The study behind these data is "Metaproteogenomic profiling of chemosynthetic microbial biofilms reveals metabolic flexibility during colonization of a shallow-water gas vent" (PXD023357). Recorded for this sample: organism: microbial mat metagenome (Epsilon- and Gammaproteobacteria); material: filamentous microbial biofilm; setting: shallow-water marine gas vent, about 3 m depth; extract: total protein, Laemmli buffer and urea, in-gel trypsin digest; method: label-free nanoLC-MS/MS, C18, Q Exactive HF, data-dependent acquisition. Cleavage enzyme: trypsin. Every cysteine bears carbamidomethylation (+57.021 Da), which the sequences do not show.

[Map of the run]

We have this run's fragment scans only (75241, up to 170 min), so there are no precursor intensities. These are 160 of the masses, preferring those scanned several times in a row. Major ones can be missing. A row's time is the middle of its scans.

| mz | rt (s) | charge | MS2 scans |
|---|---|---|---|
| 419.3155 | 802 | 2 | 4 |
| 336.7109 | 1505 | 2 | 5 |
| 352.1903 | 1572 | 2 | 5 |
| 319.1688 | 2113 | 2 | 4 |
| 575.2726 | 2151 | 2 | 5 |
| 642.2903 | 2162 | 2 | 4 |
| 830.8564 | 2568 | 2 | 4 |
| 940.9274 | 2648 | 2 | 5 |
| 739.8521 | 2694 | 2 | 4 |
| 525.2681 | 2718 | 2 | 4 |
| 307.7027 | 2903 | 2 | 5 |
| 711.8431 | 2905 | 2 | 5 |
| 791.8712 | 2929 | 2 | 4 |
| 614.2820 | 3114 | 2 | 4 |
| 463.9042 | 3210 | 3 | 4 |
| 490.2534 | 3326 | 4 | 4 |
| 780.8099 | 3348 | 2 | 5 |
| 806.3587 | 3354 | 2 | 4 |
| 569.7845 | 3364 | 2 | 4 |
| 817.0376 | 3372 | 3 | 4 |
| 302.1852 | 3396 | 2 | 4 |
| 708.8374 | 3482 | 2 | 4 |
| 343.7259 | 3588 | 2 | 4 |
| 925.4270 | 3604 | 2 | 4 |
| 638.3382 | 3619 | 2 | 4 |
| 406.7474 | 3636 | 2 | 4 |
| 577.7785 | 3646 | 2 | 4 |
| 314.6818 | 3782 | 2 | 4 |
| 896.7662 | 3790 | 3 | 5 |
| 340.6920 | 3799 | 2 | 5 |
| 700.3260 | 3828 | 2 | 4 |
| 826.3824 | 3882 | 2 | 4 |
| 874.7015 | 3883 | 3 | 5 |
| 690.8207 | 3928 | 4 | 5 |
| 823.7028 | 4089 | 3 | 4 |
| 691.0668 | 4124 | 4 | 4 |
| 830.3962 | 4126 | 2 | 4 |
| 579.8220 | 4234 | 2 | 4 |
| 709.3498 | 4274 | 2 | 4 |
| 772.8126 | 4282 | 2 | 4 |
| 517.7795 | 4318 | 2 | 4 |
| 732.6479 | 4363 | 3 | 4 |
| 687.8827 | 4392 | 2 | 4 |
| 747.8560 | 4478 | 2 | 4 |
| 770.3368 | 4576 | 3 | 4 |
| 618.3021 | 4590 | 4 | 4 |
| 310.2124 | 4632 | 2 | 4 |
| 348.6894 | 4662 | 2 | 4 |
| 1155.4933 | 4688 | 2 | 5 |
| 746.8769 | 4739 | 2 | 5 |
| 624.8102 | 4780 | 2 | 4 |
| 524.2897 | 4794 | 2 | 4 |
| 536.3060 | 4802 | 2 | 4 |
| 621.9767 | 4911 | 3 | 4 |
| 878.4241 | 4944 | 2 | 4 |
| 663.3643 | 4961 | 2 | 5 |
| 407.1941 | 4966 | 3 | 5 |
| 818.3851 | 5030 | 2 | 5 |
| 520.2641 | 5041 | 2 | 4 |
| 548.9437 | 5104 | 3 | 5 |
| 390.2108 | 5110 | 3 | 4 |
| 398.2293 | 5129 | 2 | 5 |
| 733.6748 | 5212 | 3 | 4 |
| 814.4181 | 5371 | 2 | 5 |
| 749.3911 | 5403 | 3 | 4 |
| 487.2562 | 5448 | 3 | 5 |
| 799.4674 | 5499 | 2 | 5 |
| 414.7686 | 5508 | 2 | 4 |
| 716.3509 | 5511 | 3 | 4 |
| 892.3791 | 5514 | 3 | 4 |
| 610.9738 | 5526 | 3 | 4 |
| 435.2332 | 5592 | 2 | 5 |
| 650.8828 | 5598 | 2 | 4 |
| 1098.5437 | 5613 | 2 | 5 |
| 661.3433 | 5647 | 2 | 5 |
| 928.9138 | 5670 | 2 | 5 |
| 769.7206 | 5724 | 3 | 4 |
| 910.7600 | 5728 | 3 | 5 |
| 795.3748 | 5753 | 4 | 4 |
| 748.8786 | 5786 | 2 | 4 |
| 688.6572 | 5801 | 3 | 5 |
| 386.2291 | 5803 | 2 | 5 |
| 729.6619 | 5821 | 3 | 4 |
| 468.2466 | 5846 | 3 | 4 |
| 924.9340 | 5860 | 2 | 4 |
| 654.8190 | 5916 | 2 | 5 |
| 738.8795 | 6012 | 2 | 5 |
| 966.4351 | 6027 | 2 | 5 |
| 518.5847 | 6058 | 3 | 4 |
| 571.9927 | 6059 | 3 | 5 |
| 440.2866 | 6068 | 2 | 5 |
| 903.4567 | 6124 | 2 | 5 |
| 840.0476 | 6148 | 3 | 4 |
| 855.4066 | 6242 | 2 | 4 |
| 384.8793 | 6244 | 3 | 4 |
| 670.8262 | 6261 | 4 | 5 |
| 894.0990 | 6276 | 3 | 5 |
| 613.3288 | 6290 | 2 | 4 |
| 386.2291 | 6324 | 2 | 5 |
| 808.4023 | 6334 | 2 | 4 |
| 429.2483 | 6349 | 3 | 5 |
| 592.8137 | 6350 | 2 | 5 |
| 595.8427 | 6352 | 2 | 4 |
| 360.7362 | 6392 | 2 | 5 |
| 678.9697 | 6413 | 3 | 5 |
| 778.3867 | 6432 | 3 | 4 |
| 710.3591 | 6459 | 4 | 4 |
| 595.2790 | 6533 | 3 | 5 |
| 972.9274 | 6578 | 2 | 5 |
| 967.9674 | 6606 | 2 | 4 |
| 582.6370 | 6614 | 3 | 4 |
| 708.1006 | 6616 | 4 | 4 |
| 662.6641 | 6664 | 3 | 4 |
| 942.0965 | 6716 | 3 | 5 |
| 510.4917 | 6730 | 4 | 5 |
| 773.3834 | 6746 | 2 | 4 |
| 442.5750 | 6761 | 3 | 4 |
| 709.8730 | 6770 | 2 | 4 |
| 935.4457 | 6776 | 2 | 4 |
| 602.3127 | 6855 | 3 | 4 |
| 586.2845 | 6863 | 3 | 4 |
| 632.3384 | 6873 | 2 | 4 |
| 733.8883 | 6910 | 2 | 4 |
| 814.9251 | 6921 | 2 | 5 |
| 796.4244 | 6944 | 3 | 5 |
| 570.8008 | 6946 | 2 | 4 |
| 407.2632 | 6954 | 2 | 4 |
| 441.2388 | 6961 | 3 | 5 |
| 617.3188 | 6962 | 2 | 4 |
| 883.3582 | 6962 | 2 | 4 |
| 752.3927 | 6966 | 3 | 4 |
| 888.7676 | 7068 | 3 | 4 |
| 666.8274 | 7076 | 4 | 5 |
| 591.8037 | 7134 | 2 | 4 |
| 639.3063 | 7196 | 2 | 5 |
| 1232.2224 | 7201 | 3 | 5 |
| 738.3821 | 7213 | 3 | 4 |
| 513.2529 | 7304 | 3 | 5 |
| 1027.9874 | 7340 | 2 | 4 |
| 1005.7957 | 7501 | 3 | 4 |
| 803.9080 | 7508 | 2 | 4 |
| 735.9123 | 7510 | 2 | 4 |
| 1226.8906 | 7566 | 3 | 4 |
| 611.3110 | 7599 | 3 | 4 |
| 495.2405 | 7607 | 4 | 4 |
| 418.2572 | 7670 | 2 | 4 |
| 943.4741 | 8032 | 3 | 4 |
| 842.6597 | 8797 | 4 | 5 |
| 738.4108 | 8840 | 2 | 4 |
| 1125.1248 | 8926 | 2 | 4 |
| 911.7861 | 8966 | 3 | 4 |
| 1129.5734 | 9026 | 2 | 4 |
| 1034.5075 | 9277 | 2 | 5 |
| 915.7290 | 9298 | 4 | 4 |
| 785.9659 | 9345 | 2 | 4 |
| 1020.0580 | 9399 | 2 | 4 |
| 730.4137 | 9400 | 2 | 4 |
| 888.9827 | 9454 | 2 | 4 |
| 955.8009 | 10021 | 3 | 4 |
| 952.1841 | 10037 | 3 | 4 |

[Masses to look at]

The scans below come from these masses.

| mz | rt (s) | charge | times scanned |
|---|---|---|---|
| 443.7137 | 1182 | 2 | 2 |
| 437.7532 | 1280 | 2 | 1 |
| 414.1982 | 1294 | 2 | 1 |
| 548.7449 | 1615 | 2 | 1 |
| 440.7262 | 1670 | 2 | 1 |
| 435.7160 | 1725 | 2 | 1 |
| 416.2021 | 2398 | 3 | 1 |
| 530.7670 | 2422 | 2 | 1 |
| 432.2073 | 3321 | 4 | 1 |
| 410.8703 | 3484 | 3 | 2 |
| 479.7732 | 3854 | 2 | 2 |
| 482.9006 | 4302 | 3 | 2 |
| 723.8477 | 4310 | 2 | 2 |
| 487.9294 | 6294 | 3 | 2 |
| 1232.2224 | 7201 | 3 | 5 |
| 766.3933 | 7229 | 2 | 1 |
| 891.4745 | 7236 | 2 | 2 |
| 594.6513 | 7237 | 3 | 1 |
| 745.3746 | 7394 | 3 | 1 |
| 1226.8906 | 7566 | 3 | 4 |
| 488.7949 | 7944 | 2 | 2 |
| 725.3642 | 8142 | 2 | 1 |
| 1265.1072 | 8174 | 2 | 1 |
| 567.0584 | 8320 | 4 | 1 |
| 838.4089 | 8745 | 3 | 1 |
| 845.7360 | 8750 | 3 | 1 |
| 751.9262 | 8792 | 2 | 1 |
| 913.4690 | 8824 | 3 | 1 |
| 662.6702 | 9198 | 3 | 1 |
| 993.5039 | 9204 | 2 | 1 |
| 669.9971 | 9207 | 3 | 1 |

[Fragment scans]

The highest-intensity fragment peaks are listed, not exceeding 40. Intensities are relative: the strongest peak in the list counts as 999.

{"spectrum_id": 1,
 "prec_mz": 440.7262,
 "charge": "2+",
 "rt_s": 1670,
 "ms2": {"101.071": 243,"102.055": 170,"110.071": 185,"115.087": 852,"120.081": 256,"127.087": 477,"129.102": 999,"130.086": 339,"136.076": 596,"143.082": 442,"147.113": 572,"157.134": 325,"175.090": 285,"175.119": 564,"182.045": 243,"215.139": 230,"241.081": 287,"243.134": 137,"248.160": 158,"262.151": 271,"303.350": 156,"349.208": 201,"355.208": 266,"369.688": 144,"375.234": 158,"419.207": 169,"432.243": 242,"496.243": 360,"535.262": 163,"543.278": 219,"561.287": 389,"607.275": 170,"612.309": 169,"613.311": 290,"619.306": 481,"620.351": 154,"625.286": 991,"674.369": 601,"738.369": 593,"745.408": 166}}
Ions assigned: immonium E (102.06) | a2 (115.09) | y1-H2O (129.10) | y1-NH3 (130.09) | b2 (143.08) | y1 (147.11) | y2 (248.16) | y3 (349.21) | y6^2 (369.69) | y4-CH4SO (432.24) | y4 (496.24) | y5-CH4SO (561.29) | y5-H2O (607.28) | y5 (625.29) | y6-CH4SO (674.37) | y6 (738.37) | y7-CH4SO (745.41)
Possible sequences:
- AALEM[+15.9949]TTK, confident, 99%

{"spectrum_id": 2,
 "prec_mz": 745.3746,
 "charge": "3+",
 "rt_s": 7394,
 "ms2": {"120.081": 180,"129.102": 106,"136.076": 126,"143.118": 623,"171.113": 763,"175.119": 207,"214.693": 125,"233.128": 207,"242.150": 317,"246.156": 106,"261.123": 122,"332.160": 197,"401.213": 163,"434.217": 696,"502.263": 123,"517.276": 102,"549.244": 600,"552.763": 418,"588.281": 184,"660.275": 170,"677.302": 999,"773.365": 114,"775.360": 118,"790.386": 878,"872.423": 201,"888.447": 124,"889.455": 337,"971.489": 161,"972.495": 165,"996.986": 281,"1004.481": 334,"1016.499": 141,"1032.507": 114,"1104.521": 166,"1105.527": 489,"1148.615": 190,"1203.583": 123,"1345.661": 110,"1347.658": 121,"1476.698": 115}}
Ions assigned: immonium Y (136.08) | a2 (143.12) | b2 (171.11) | y1 (175.12) | b3 (242.15) | y2 (246.16) | int. APY (332.16) | b5 (502.26) | int. PYAGK (517.28) | y18^2 (996.99) | b10 (1016.50) | y19^2 (1032.51) | y12 (1347.66) | y13 (1476.70)
Possible sequences:
- AVAPYAGKEEMTDVLDVQAAR, probable, 90%

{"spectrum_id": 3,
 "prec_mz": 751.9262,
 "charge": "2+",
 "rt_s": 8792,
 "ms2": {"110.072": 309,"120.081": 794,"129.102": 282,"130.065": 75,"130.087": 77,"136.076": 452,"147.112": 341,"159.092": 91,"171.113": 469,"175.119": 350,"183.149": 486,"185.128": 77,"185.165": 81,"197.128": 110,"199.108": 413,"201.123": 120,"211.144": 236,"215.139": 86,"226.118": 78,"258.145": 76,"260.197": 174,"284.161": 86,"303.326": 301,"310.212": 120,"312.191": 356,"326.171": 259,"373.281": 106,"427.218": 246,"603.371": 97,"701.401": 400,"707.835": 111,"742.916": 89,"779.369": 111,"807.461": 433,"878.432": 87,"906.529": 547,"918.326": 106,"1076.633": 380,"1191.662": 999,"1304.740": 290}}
Ions assigned: immonium F (120.08) | y1-H2O (129.10) | y1-NH3 (130.09) | y1 (147.11) | a2 (171.11) | int. PL-CO (183.15) | b2 (199.11) | int. PL (211.14) | y2 (260.20) | b3 (312.19) | int. PLN[+0.9840] (326.17) | y3 (373.28) | b4 (427.22) | y5 (603.37) | y13^2 (701.40) | prec-H2O^2 (742.92) | y7 (807.46) | y8 (906.53) | y10 (1076.63) | y11 (1191.66) | y12 (1304.74)
Possible sequences:
- TPLN[+0.9840]GIVGFTEILK, possible, 50%
- TPLN[+0.9840]GIVGFTELLK, possible, 50%
Mass alone cannot separate the I and L versions.

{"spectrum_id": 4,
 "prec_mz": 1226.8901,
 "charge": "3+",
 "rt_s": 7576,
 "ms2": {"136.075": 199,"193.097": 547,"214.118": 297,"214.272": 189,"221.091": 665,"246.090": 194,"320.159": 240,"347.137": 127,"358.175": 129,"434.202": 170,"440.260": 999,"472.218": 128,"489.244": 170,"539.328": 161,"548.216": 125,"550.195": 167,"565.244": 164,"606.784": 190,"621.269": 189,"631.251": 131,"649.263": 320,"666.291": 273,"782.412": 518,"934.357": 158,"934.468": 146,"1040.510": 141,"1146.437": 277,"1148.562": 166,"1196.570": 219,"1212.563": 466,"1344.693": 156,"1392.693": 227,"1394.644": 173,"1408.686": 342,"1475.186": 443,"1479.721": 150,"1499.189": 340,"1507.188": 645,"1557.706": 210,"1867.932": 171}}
Ions assigned: immonium Y (136.08) | a2 (193.10) | b2 (221.09) | b3 (320.16) | y4 (440.26) | y5 (539.33) | y7 (782.41) | y11 (1196.57) | y13 (1392.69)
Possible sequences:
- GYVEMTPEDMAFS[+27.9949]EPDPYKAPVPAMDNEVPPAR, unlikely, 20%
- GYVEMT[+27.9949]PEDMAFSEPDPYKAPVPAMDNEVPPAR, unlikely, 15%
- other, likely, 65%
Same sequence; the site is what is uncertain.

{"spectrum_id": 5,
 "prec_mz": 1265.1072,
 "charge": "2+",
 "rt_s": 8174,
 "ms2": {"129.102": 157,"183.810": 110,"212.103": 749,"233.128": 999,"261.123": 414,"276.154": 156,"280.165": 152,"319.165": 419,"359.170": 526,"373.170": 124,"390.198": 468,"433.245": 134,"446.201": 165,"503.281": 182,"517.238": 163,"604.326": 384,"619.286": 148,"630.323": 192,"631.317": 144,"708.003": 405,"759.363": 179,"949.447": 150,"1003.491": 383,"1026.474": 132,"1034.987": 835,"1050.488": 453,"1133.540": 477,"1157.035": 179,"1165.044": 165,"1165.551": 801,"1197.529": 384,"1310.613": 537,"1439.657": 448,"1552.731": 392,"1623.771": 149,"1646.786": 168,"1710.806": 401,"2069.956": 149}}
Ions assigned: y1-H2O (129.10) | int. PN (212.10) | int. PY-CO (233.13) | int. PY (261.12) | y2 (276.15) | b3-H2O (280.17) | int. PNF (359.17) | y3-NH3 (373.17) | y3 (390.20) | int. PNFS (446.20) | y4 (503.28) | int. PNFSA (517.24) | y5 (604.33) | int. PYPNF (619.29) | int. PNFSAL (630.32) | y8 (949.45) | y18-NH3^2 (1026.47) | y18^2 (1034.99) | y9 (1050.49) | y20^2 (1165.04) | y10 (1197.53) | y11 (1310.61) | y12 (1439.66) | y13 (1552.73) | y14 (1623.77) | y15 (1710.81)
Possible sequences:
- ISPYPNFSALELM[+15.9949]TSEETLNEK, confident, 99%

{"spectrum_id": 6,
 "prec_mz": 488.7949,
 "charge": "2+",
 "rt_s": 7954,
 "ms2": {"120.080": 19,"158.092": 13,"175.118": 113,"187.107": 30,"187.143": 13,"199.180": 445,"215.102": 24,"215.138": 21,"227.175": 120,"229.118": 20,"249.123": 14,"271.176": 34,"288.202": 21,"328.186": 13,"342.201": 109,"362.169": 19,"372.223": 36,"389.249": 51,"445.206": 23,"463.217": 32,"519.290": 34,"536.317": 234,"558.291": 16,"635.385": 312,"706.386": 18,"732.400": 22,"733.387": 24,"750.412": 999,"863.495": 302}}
Ions assigned: immonium F (120.08) | y1-NH3 (158.09) | y1 (175.12) | int. DV-CO (187.11) | int. TL-CO (187.14) | a2 (199.18) | int. DV (215.10) | int. TL (215.14) | b2 (227.18) | int. LD (229.12) | int. FT (249.12) | y2-NH3 (271.18) | y2 (288.20) | int. LDV (328.19) | b3 (342.20) | int. DVF (362.17) | y3-NH3 (372.22) | y3 (389.25) | int. DVFT (463.22) | y4-NH3 (519.29) | y4 (536.32) | y5 (635.39) | y6-H2O (732.40) | y6-NH3 (733.39) | y6 (750.41) | y7 (863.50)
Possible sequences:
- ILDVFTLR, confident, 99%

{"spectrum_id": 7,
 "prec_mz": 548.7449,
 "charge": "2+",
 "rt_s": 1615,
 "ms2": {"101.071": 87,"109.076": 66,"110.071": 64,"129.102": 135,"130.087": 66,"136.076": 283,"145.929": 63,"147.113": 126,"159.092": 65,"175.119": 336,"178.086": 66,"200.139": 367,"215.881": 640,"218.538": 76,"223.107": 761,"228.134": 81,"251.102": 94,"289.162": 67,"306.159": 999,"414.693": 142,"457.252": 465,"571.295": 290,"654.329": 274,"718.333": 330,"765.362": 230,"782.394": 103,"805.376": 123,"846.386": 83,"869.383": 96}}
Ions assigned: immonium Q (101.07) | immonium Y (136.08) | y1 (175.12) | a2 (223.11) | b2 (251.10) | y2 (289.16) | y4 (457.25) | y5 (571.30) | y6-CH4SO (654.33) | y6 (718.33) | y7-CH4SO (782.39) | y7 (846.39)
Possible sequences:
- SYQM[+15.9949]NPANR, confident, 99%

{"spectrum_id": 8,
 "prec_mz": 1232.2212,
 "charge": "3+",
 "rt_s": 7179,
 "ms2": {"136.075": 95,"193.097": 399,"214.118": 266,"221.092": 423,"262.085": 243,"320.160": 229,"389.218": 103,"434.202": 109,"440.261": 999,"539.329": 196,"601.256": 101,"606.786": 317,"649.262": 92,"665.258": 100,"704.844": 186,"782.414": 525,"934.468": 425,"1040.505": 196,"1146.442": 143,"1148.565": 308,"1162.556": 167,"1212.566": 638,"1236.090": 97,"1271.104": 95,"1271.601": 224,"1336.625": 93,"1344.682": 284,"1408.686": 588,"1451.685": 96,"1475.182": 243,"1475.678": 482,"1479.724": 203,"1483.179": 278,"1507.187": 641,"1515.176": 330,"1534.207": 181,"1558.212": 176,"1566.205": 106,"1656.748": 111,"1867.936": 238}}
Ions assigned: immonium Y (136.08) | a2 (193.10) | b2 (221.09) | b3 (320.16) | int. PYK (389.22) | y4 (440.26) | y5 (539.33) | y11^2 (606.79) | y13^2 (704.84) | y7 (782.41) | y17^2 (934.47) | y19^2 (1040.51) | y11-CH4SO (1148.57) | y11 (1212.57) | y22^2 (1236.09) | y23^2 (1271.60) | y13-CH4SO (1344.68) | y13 (1408.69) | y14 (1479.72) | y28^2 (1558.21) | y17 (1867.94)
Possible sequences:
- GYVEMTPEDMAFS[+27.9949]EPDPYKAPVPAM[+15.9949]DNEVPPAR, unlikely, 35%
- other, likely, 65%

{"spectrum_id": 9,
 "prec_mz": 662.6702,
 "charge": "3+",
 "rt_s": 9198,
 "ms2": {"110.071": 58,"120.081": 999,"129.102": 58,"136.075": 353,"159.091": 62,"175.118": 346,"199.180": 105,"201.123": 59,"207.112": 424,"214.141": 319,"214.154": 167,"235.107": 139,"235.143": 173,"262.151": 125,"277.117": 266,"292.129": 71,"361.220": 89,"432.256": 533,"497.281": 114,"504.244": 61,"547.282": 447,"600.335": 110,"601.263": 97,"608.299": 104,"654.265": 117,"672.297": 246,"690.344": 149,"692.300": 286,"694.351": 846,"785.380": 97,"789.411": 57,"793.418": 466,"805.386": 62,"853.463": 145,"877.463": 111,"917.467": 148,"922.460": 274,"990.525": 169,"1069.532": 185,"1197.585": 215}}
Ions assigned: immonium F (120.08) | immonium Y (136.08) | y1 (175.12) | a2 (235.14) | y2 (262.15) | int. FE (277.12) | int. YGA (292.13) | y3 (361.22) | y4 (432.26) | y5 (547.28) | b7 (690.34) | y6 (694.35) | b8 (789.41) | y7 (793.42) | b10 (917.47) | y8 (922.46) | y9 (1069.53) | y11 (1197.59)
Possible sequences:
- VYGAGELVGAFEVFDAVSR, confident, 99%

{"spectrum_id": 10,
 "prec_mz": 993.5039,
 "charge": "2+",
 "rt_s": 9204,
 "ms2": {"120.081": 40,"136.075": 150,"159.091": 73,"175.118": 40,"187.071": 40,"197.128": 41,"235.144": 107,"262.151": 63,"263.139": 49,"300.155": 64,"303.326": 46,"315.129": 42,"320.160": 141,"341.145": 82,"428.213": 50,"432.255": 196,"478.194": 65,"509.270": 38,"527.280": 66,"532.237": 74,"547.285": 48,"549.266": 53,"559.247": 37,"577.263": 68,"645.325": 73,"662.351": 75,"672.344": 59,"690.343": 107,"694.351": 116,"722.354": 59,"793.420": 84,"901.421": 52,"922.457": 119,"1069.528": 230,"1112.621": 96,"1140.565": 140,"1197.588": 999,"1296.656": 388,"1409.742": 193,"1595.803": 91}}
The same neutral mass as scan 9, in a different charge state and at about the same time. Shared peaks include that scan's y2, y4, y5, y6, y7, y8, y9 and y11.
Ions assigned: immonium F (120.08) | immonium Y (136.08) | y1 (175.12) | int. GE (187.07) | a2 (235.14) | y2 (262.15) | b2 (263.14) | int. GEL (300.16) | int. GAGE (315.13) | b3 (320.16) | y4 (432.26) | y5 (547.29) | a6 (549.27) | b6-H2O (559.25) | b6 (577.26) | a7 (662.35) | b7 (690.34) | y6 (694.35) | y7 (793.42) | y8 (922.46) | y9 (1069.53) | y10 (1140.57) | y11 (1197.59) | y12 (1296.66) | y13 (1409.74) | y15 (1595.80)
Possible sequences:
- VYGAGELVGAFEVFDAVSR, confident, 99%

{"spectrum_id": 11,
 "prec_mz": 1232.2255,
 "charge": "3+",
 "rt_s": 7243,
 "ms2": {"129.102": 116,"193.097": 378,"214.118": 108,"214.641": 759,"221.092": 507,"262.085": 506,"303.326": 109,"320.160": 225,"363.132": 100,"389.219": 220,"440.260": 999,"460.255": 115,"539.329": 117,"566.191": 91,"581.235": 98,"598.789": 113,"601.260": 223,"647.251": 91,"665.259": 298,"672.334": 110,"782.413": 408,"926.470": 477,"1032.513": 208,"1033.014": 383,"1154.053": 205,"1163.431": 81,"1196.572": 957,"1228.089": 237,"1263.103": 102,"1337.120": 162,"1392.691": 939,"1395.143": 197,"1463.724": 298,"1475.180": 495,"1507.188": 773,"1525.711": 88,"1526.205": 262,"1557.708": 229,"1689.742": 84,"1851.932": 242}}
Ions assigned: none made
Possible sequences: no peptide assigned

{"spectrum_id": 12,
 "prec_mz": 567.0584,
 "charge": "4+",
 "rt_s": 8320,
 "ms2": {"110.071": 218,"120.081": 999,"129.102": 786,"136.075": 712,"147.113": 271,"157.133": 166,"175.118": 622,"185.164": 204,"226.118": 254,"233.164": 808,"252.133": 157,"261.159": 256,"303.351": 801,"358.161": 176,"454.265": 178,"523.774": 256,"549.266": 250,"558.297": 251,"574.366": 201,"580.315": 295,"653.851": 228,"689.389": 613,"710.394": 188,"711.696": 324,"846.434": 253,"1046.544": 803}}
Ions assigned: immonium F (120.08) | immonium Y (136.08) | y1 (175.12) | int. IF-CO (233.16) | int. IF (261.16) | int. IDE (358.16) | y9^2 (523.77) | b5 (549.27) | y5 (574.37) | y10^2 (580.32) | y11^2 (653.85) | y6 (689.39) | y12^2 (710.39) | b8 (846.43) | y9 (1046.54)
Possible sequences:
- AKDYAPSIIFIDEIDTIGKR, probable, 90%

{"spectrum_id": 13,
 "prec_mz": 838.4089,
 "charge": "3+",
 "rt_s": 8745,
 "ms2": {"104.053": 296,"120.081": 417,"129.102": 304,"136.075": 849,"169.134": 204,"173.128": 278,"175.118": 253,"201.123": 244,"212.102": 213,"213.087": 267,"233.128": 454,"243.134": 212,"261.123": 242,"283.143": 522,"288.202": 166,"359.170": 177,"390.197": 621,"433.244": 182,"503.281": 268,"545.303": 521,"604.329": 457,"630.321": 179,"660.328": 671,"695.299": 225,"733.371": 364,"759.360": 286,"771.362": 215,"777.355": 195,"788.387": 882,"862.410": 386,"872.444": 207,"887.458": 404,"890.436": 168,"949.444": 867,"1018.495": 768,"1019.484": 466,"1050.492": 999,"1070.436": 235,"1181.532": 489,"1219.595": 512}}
Relative to scan 5, this peptide measures about 15.99 Da lighter. Recurring here: scan 5's y3, y4, y5, y8 and y9. Moved by the same mass: that scan's y10 to 1181.53.
Ions assigned: immonium M (104.05) | immonium F (120.08) | y1-H2O (129.10) | immonium Y (136.08) | a2 (173.13) | b2 (201.12) | int. PN (212.10) | int. PY-CO (233.13) | int. LE (243.13) | int. PY (261.12) | int. PNF (359.17) | y3 (390.20) | y4 (503.28) | y5 (604.33) | int. PNFSAL (630.32) | y6 (733.37) | y7 (862.41) | y8 (949.44) | y9 (1050.49) | y10 (1181.53) | b11 (1219.60)
Possible sequences:
- ISPYPNFSALELMTSEETLNEK, probable, 90%

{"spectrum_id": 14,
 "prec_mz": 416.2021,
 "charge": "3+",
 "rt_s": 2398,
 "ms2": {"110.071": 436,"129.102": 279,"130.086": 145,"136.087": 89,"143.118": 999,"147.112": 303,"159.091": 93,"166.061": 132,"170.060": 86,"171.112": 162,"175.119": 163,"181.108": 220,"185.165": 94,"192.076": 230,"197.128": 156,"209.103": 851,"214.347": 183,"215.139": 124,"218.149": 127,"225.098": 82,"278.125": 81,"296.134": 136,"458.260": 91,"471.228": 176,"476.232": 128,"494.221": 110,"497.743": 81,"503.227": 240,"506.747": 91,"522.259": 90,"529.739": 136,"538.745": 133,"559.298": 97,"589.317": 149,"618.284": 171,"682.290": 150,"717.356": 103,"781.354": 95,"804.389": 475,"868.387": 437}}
Ions assigned: immonium H (110.07) | y1-H2O (129.10) | y1-NH3 (130.09) | a2 (143.12) | y1 (147.11) | b2 (171.11) | int. AH-CO (181.11) | int. AH (209.10) | int. HS (225.10) | int. AHS-H2O (278.13) | int. AHS (296.13) | y4-CH4SO (458.26) | y8-CH4SO^2 (471.23) | y8-H2O^2 (494.22) | y8^2 (503.23) | y9-CH4SO^2 (506.75) | y4 (522.26) | y9-H2O^2 (529.74) | y9^2 (538.75) | y5 (682.29) | y6-CH4SO (717.36) | y6 (781.35) | y7-CH4SO (804.39) | y7 (868.39)
Possible sequences:
- AVAHSVCDM[+15.9949]IK, confident, 99%

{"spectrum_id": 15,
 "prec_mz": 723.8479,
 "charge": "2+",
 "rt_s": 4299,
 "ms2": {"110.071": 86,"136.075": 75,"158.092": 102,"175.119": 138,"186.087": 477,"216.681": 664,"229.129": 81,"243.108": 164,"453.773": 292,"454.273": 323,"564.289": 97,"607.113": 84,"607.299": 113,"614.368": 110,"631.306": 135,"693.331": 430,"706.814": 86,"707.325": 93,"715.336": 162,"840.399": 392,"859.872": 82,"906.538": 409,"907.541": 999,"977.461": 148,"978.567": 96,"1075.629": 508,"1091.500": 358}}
Ions assigned: immonium H (110.07) | a2 (158.09) | y1 (175.12) | b2 (186.09) | y2-NH3 (229.13) | b3 (243.11) | y6 (564.29) | b6 (607.30) | y12^2 (631.31) | y7 (693.33) | prec-NH3^2 (715.34) | y8 (840.40) | y9 (977.46) | y10 (1091.50)
Possible sequences:
- NAGINHFEFGGGAR, confident, 99%

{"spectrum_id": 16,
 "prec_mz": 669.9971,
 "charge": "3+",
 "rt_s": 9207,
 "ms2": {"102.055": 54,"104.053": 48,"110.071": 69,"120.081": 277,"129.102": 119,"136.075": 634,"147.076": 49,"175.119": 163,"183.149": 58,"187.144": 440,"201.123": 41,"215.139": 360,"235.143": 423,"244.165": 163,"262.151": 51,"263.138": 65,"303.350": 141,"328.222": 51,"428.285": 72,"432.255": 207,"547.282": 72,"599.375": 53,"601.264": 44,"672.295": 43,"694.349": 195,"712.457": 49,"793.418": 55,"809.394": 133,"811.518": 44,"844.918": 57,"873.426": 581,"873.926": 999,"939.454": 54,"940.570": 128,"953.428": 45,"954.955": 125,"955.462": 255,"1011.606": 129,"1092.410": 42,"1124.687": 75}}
Compared with scan 10, the neutral mass is about 21.98 Da heavier. Shared peaks include that scan's b2, y1, y2, y4, y5, y6 and y7.
Ions assigned: immonium E (102.06) | immonium F (120.08) | immonium Y (136.08) | y1 (175.12) | a2 (235.14) | y2 (262.15) | b2 (263.14) | y4 (432.26) | y5 (547.28) | y6 (694.35) | y7 (793.42) | y15^2 (809.39) | y16^2 (844.92) | y17^2 (873.43) | y17^2 iso1 (873.93) | b10 (939.45) | y18^2 (954.96) | y18^2 iso1 (955.46)
Possible sequences:
- VYGAGELVGAFEVFDAVSR with a sodium ion in place of a proton (+21.982 Da) (unlocalised), probable, 90%

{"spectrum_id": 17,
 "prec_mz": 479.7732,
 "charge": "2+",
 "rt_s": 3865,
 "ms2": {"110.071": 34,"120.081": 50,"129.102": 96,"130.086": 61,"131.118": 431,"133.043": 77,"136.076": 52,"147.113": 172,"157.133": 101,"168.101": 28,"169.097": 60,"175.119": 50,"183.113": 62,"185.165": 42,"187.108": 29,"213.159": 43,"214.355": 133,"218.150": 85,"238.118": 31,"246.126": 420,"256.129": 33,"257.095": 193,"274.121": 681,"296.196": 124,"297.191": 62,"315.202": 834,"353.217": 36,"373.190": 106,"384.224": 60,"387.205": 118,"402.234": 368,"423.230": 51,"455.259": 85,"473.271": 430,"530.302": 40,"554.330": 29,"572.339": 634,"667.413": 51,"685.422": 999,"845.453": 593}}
Ions assigned: y1-H2O (129.10) | y1-NH3 (130.09) | immonium C(cam) (133.04) | y1 (147.11) | int. PA (169.10) | int. LV-CO (185.17) | int. LV (213.16) | y2 (218.15) | int. ASP-H2O (238.12) | a2 (246.13) | int. ASP (256.13) | b2 (274.12) | y3-H2O (297.19) | y3 (315.20) | int. CLV (373.19) | y4-H2O (384.22) | b3 (387.21) | y4 (402.23) | y8^2 (423.23) | y5-H2O (455.26) | y5 (473.27) | y6-H2O (554.33) | y6 (572.34) | y7-H2O (667.41) | y7 (685.42) | y8 (845.45)
Possible sequences:
- ICLVASPAK, confident, 99%

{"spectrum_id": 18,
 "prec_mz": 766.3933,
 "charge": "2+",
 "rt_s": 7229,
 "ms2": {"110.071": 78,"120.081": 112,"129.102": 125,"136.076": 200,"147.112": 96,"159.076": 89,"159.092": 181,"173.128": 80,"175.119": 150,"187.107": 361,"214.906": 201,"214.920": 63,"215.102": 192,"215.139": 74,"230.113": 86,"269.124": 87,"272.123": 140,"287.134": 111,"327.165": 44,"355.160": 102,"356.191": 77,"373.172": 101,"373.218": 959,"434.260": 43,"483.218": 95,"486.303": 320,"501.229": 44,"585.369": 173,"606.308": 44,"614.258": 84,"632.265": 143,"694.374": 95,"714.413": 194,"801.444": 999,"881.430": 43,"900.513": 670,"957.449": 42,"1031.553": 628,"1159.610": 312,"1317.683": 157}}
Ions assigned: int. GT (159.08) | y1 (175.12) | a2 (187.11) | b2 (215.10) | int. TQ (230.11) | int. GTQ-H2O (269.12) | b3 (272.12) | int. GTQ (287.13) | b4-H2O (355.16) | y3-NH3 (356.19) | b4 (373.17) | y3 (373.22) | b5-H2O (483.22) | y4 (486.30) | b5 (501.23) | y5 (585.37) | b6-H2O (614.26) | b6 (632.27) | y6 (714.41) | y7 (801.44) | y8 (900.51) | y9 (1031.55) | y10 (1159.61) | y12 (1317.68)
Possible sequences:
- DVGTQMVSEVIPTR, confident, 99%

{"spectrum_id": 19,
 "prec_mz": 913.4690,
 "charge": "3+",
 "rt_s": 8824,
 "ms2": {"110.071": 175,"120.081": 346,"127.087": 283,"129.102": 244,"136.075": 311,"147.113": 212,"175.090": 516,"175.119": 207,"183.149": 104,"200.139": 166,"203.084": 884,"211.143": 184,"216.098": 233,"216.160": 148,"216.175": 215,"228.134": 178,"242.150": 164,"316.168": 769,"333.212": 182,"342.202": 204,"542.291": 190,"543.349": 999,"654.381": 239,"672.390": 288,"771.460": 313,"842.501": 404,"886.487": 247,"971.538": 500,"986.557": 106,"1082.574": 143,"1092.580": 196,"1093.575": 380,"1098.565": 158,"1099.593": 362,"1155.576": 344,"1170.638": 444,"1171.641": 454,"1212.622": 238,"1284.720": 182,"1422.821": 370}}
Ions assigned: immonium H (110.07) | y1-H2O (129.10) | y1 (147.11) | a2 (175.09) | int. PL-CO (183.15) | b2 (203.08) | int. PL (211.14) | int. LQ (242.15) | b3 (316.17) | y3 (333.21) | int. LLD (342.20) | y5 (543.35) | y6-H2O (654.38) | y6 (672.39) | y7 (771.46) | y8 (842.50) | y9 (971.54) | y10-NH3 (1082.57) | y10 (1099.59) | y21^2 (1155.58) | y13 (1422.82)
Possible sequences:
- AMLLDMSVASHCPLLQEAVEPLSVK, confident, 99%

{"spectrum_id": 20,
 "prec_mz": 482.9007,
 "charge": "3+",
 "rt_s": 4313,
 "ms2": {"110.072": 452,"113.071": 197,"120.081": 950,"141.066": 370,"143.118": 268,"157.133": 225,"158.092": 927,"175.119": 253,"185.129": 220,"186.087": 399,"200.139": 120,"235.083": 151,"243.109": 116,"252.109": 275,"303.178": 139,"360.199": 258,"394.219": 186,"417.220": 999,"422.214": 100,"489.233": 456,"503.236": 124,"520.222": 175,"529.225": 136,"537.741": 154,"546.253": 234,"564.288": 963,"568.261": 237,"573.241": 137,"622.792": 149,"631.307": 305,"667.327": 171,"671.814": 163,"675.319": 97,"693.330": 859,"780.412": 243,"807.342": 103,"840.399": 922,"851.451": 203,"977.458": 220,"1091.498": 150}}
Same neutral mass as scan 15, at another charge and at about the same time. Shared peaks include that scan's b3, y1, y6, y7, y8, y9, y10 and y12^2.
Ions assigned: immonium H (110.07) | immonium F (120.08) | a2 (158.09) | y1 (175.12) | b2 (186.09) | b3 (243.11) | int. NH (252.11) | y3 (303.18) | y4 (360.20) | y5 (417.22) | int. GINH (422.21) | y9^2 (489.23) | y10-NH3^2 (537.74) | y10^2 (546.25) | y6 (564.29) | y12-NH3^2 (622.79) | y12^2 (631.31) | y7-H2O (675.32) | y7 (693.33) | y8 (840.40) | y9 (977.46) | y10 (1091.50)
Possible sequences:
- NAGINHFEFGGGAR, confident, 99%

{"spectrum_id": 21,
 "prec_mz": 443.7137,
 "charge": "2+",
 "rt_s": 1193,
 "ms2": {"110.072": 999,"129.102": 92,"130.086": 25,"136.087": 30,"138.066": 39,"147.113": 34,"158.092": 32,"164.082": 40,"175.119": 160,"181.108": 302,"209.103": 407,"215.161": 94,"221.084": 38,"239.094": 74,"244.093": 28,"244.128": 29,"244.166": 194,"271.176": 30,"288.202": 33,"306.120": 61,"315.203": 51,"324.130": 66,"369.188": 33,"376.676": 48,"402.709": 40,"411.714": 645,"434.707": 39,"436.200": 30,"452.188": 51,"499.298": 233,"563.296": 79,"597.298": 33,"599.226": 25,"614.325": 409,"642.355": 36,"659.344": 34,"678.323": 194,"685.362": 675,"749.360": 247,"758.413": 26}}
Ions assigned: immonium H (110.07) | y1-NH3 (158.09) | y1 (175.12) | a2 (181.11) | b2 (209.10) | int. DQ (244.09) | y2-NH3 (271.18) | y2 (288.20) | b3-H2O (306.12) | b3 (324.13) | prec-CH4SO^2 (411.71) | prec-H2O^2 (434.71) | b4 (452.19) | y4-CH4SO (499.30) | y4 (563.30) | b5 (599.23) | y5-CH4SO (614.33) | y5 (678.32) | y6-CH4SO (685.36) | y6 (749.36)
Possible sequences:
- HADQM[+15.9949]IR, possible, 50%
- HADQM[+15.9949]LR, possible, 50%
Mass alone cannot separate the I and L versions.

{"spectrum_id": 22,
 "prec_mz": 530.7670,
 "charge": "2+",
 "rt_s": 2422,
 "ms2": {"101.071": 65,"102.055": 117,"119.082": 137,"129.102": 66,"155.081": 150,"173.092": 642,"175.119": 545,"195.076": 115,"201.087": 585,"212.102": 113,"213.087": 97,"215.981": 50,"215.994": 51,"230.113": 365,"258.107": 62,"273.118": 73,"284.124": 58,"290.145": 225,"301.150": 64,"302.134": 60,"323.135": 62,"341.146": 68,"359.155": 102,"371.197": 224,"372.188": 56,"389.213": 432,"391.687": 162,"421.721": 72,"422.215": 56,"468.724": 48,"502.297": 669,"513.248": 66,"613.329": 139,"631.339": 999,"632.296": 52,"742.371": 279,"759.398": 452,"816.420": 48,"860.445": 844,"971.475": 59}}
Ions assigned: immonium Q (101.07) | immonium E (102.06) | a2 (173.09) | y1 (175.12) | b2 (201.09) | int. TQ-H2O (212.10) | int. TQ (230.11) | int. QE (258.11) | y2-NH3 (273.12) | b3-H2O (284.12) | y2 (290.15) | b3 (302.13) | int. ETQ-H2O (341.15) | int. ETQ (359.16) | y3-NH3 (372.19) | y3 (389.21) | y7-H2O^2 (421.72) | y7-NH3^2 (422.22) | y4 (502.30) | y5-H2O (613.33) | y5 (631.34) | y6-NH3 (742.37) | y6 (759.40) | y7 (860.45) | y8-H2O (971.48)
Possible sequences:
- AETQEIVDR, confident, 99%

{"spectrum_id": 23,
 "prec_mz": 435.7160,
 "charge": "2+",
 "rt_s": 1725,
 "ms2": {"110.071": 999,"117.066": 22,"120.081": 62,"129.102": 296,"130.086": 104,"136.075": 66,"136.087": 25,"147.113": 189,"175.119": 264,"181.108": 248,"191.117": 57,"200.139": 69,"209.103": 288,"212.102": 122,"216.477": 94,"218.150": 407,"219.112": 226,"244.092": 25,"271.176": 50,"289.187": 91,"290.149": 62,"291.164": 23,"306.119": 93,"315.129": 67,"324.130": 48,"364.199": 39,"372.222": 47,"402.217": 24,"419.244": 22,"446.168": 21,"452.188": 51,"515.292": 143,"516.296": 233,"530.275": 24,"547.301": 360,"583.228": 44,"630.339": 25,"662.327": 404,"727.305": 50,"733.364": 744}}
Ions assigned: immonium H (110.07) | y1 (175.12) | a2 (181.11) | b2 (209.10) | int. DQ (244.09) | y2-NH3 (271.18) | b3-H2O (306.12) | int. ADQ (315.13) | b3 (324.13) | y3-NH3 (402.22) | y3 (419.24) | int. ADQM (446.17) | b4 (452.19) | y4-NH3 (530.28) | y4 (547.30) | b5 (583.23) | y5 (662.33) | y6 (733.36)
Possible sequences:
- HADQMIR, possible, 50%
- HADQMLR, possible, 50%
Mass alone cannot separate the I and L versions.

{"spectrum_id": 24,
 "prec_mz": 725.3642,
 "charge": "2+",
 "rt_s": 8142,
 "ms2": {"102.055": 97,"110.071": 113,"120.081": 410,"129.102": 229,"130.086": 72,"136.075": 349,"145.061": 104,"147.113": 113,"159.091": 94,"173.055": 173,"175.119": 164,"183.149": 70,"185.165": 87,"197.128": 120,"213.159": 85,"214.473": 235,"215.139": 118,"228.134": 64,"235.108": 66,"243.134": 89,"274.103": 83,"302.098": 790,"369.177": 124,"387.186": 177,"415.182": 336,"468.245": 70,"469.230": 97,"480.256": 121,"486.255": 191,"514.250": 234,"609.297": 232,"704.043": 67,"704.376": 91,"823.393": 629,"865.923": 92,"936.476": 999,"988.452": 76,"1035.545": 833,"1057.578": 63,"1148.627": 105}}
Ions assigned: immonium E (102.06) | immonium F (120.08) | a2 (145.06) | b2 (173.06) | y1 (175.12) | int. IV-CO (185.17) | int. IV (213.16) | int. EI-CO (215.14) | int. EI (243.13) | a3 (274.10) | b3 (302.10) | a4 (387.19) | b4 (415.18) | y4 (480.26) | a5 (486.26) | b5 (514.25) | y5 (609.30) | y7 (823.39) | y8 (936.48) | y9 (1035.55) | y10 (1148.63)
Possible sequences:
- GDEIVIVDEFTGR, confident, 99%

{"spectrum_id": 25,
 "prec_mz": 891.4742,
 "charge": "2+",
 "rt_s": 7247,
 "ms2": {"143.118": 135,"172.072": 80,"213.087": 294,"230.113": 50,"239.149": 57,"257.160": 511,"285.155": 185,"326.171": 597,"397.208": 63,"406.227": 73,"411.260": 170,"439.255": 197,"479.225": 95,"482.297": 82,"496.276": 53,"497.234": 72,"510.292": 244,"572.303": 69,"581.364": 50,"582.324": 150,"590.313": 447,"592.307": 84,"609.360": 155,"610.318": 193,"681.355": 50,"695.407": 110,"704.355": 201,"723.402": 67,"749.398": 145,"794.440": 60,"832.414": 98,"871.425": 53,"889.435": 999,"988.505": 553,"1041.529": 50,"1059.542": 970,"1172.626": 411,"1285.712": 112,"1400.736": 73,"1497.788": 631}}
Ions assigned: b3 (172.07) | int. PD (213.09) | a4 (257.16) | b4 (285.16) | int. IPD (326.17) | y4 (406.23) | int. IPDL (439.26) | b6-H2O (479.23) | b6 (497.23) | int. PDLIA (510.29) | y6-H2O (572.30) | a7 (582.32) | y6 (590.31) | b7-H2O (592.31) | int. PDLIAV (609.36) | b7 (610.32) | a8 (695.41) | y7 (704.36) | b8 (723.40) | y15^2 (749.40) | b9 (794.44) | y8 (832.41) | y9-H2O (871.43) | y9 (889.44) | y10 (988.51) | y11-H2O (1041.53) | y11 (1059.54) | y12 (1172.63) | y13 (1285.71) | y14 (1400.74) | y15 (1497.79)
Possible sequences:
- GGGIPDLIAVGQNPSGTTK, confident, 99%

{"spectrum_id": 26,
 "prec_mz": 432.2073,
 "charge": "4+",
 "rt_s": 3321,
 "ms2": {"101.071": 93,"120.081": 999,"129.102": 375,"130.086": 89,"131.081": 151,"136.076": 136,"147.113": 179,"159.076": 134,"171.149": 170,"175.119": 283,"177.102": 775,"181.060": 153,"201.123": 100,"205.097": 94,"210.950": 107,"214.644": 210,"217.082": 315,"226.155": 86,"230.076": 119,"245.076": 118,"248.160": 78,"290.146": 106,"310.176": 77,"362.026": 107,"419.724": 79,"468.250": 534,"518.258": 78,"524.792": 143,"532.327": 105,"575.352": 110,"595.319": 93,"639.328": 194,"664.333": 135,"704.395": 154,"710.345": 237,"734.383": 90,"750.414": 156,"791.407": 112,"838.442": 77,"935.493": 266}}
Ions assigned: immonium F (120.08) | immonium Y (136.08) | y1 (175.12) | a2 (177.10) | b2 (205.10) | int. DE-CO (217.08) | int. PK (226.16) | int. ND (230.08) | int. DE (245.08) | y6^2 (419.72) | y7^2 (468.25) | y8^2 (524.79) | y4 (595.32) | y10^2 (639.33) | y5 (710.35) | y6 (838.44) | y7 (935.49)
Possible sequences:
- GFDENDLPKDEYKR, confident, 99%

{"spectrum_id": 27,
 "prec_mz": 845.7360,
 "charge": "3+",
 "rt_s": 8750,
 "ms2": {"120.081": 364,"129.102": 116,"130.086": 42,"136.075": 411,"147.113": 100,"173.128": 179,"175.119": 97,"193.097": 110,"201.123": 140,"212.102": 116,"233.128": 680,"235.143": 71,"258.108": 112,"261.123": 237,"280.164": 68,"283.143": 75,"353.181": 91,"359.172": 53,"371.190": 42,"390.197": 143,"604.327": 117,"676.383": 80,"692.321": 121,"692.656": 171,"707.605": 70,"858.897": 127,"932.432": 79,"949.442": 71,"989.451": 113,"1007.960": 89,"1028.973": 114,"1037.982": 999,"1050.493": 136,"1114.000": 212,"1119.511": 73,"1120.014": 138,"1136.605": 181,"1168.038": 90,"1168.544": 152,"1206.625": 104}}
Ions assigned: none made
Possible sequences: unknown

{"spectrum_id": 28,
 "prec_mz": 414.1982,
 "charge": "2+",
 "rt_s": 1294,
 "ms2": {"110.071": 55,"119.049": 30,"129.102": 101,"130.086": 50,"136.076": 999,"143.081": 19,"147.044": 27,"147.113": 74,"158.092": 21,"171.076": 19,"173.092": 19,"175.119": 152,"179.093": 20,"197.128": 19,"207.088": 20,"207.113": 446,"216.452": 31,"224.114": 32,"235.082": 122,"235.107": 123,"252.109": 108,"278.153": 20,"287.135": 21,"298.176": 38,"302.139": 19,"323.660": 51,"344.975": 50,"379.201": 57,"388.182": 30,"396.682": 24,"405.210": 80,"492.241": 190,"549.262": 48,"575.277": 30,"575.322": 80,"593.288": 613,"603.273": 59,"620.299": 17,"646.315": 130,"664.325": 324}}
Ions assigned: immonium Y (136.08) | y1-NH3 (158.09) | int. AT (173.09) | y1 (175.12) | a2 (207.11) | b2 (235.11) | y2-NH3 (287.14) | y6-H2O^2 (323.66) | y3-NH3 (388.18) | y3 (405.21) | y4 (492.24) | y5-H2O (575.28) | y5 (593.29) | y6-H2O (646.32) | y6 (664.33)
Possible sequences:
- YATSTER, confident, 99%

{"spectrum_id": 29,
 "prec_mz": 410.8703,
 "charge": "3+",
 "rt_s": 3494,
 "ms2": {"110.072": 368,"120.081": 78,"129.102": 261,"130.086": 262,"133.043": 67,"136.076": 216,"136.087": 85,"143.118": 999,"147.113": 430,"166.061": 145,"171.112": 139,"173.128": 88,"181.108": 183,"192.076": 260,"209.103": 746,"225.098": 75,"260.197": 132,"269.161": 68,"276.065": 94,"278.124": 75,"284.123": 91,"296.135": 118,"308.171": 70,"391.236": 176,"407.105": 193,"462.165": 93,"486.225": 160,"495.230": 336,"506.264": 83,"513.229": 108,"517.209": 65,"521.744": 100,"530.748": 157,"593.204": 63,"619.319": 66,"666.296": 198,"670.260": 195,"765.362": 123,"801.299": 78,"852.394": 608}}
Against scan 14, the neutral mass is about 16.00 Da lighter. Recurring here: that scan's b2 and y1. Shifted by that mass, divided by the ion's charge: scan 14's y4 to 506.26, y5 to 666.30, y6 to 765.36, y7 to 852.39, y8^2 to 495.23.
Ions assigned: immonium H (110.07) | y1-H2O (129.10) | y1-NH3 (130.09) | immonium C(cam) (133.04) | a2 (143.12) | y1 (147.11) | b2 (171.11) | int. AH-CO (181.11) | int. AH (209.10) | int. HS (225.10) | y2 (260.20) | int. CD (276.07) | int. AHS-H2O (278.12) | int. AHS (296.14) | int. VAH (308.17) | y3 (391.24) | int. CDM (407.11) | int. SVCD (462.17) | y8-H2O^2 (486.23) | y8^2 (495.23) | y4 (506.26) | y9-H2O^2 (521.74) | y9^2 (530.75) | y5 (666.30) | y6 (765.36) | y7 (852.39)
Possible sequences:
- AVAHSVCDMIK, confident, 99%

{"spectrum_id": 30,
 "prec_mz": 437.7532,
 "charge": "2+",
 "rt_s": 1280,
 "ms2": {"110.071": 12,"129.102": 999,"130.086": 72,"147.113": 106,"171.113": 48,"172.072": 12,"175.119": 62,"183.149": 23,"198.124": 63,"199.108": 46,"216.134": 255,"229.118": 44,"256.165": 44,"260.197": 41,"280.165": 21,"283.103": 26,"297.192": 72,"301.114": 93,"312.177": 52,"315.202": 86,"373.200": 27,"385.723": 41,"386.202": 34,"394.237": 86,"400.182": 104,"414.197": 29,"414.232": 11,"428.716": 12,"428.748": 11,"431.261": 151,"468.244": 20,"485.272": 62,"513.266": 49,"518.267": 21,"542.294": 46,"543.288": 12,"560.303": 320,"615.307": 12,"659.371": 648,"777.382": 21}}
Ions assigned: y1-H2O (129.10) | y1-NH3 (130.09) | y1 (147.11) | b2-H2O (198.12) | b2-NH3 (199.11) | b2 (216.13) | int. DI (229.12) | y2 (260.20) | b3-H2O (297.19) | int. QGD (301.11) | b3 (315.20) | y7-NH3^2 (385.72) | y7^2 (394.24) | int. VQGD (400.18) | int. QGDI (414.20) | y4-H2O (414.23) | prec-H2O^2 (428.75) | y5-H2O (542.29) | y5 (560.30) | b6 (615.31) | y6 (659.37)
Possible sequences:
- SKVQGDIK, possible, 45%
- KSVQGDIK, unlikely, 10%
- other, possible, 45%
The order of two neighbouring residues is in doubt.

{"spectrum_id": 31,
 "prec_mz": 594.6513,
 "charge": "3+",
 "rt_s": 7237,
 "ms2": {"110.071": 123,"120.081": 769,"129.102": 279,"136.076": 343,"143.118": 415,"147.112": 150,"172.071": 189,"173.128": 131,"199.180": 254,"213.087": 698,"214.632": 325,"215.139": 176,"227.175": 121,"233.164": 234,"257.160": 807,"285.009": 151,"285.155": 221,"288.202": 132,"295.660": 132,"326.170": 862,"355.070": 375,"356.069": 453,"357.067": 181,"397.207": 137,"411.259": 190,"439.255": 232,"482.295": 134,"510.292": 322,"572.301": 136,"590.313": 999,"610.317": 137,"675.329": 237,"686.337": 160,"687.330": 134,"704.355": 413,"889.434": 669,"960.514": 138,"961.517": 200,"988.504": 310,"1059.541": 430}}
The same neutral mass as scan 25, in a different charge state and at about the same time. Shared peaks include that scan's b3, b4, b7, y6, y7, y9, y10 and y11.
Ions assigned: y1-H2O (129.10) | y1 (147.11) | b3 (172.07) | a4 (257.16) | b4 (285.16) | y6^2 (295.66) | int. IPD (326.17) | int. IPDL (439.26) | int. PDLIA (510.29) | y6-H2O (572.30) | y6 (590.31) | b7 (610.32) | y7-NH3 (687.33) | y7 (704.36) | y9 (889.43) | y10 (988.50) | y11 (1059.54)
Possible sequences:
- GGGIPDLIAVGQNPSGTTK, confident, 99%

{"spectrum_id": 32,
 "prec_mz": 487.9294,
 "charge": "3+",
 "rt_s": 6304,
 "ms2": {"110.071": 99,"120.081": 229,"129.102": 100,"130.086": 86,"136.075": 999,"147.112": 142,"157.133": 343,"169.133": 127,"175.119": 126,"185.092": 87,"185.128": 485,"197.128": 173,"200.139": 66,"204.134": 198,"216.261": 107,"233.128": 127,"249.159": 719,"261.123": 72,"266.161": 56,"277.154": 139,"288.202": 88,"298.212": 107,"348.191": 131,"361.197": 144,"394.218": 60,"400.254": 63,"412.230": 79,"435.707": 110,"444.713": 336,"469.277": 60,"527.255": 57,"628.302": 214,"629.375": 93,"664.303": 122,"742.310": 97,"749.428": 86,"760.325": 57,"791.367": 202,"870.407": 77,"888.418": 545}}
Ions assigned: immonium H (110.07) | y1-H2O (129.10) | y1-NH3 (130.09) | immonium Y (136.08) | y1 (147.11) | int. LA-CO (157.13) | int. LA (185.13) | int. PY-CO (233.13) | a2 (249.16) | int. PY (261.12) | y2-H2O (266.16) | b2 (277.15) | int. LAL (298.21) | b3 (348.19) | y3-H2O (394.22) | y3 (412.23) | y7-H2O^2 (435.71) | y7^2 (444.71) | y4 (527.26) | y5 (628.30) | int. PYTDQH (742.31) | y6 (791.37) | y7-H2O (870.41) | y7 (888.42)
Possible sequences:
- YLALLPYTDQHK, confident, 99%

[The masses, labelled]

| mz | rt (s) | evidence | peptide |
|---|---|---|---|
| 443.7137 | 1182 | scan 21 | HADQM[+15.9949]IR (I or L uncertain) |
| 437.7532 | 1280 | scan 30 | SKVQGDIK (only a guess) |
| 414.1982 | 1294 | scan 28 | YATSTER |
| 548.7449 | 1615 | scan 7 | SYQM[+15.9949]NPANR |
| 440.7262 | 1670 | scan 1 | AALEM[+15.9949]TTK |
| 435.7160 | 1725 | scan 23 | HADQMIR (I or L uncertain) |
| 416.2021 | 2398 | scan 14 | AVAHSVCDM[+15.9949]IK |
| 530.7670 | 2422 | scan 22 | AETQEIVDR |
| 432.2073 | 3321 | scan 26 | GFDENDLPKDEYKR |
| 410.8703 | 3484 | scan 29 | AVAHSVCDMIK |
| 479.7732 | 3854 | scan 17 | ICLVASPAK |
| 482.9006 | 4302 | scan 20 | NAGINHFEFGGGAR |
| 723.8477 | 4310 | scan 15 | NAGINHFEFGGGAR |
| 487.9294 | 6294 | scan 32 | YLALLPYTDQHK |
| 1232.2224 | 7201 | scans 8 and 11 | GYVEMTPEDMAFS[+27.9949]EPDPYKAPVPAM[+15.9949]DNEVPPAR (only a guess) |
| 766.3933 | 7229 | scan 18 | DVGTQMVSEVIPTR |
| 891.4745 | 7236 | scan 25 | GGGIPDLIAVGQNPSGTTK |
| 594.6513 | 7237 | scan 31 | GGGIPDLIAVGQNPSGTTK |
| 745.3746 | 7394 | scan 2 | AVAPYAGKEEMTDVLDVQAAR |
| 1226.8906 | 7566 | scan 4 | GYVEMTPEDMAFS[+27.9949]EPDPYKAPVPAMDNEVPPAR (only a guess) |
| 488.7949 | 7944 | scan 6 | ILDVFTLR |
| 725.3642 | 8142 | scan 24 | GDEIVIVDEFTGR |
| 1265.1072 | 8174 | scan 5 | ISPYPNFSALELM[+15.9949]TSEETLNEK |
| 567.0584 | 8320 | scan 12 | AKDYAPSIIFIDEIDTIGKR |
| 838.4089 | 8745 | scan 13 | ISPYPNFSALELMTSEETLNEK |
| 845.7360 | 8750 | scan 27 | not assigned |
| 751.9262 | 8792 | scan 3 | TPLN[+0.9840]GIVGFTEILK (I or L uncertain) |
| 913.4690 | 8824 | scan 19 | AMLLDMSVASHCPLLQEAVEPLSVK |
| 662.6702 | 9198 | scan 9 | VYGAGELVGAFEVFDAVSR |
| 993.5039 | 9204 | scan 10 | VYGAGELVGAFEVFDAVSR |
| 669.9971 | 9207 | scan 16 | VYGAGELVGAFEVFDAVSR + a sodium ion in place of a proton (+21.982 Da) (site open) |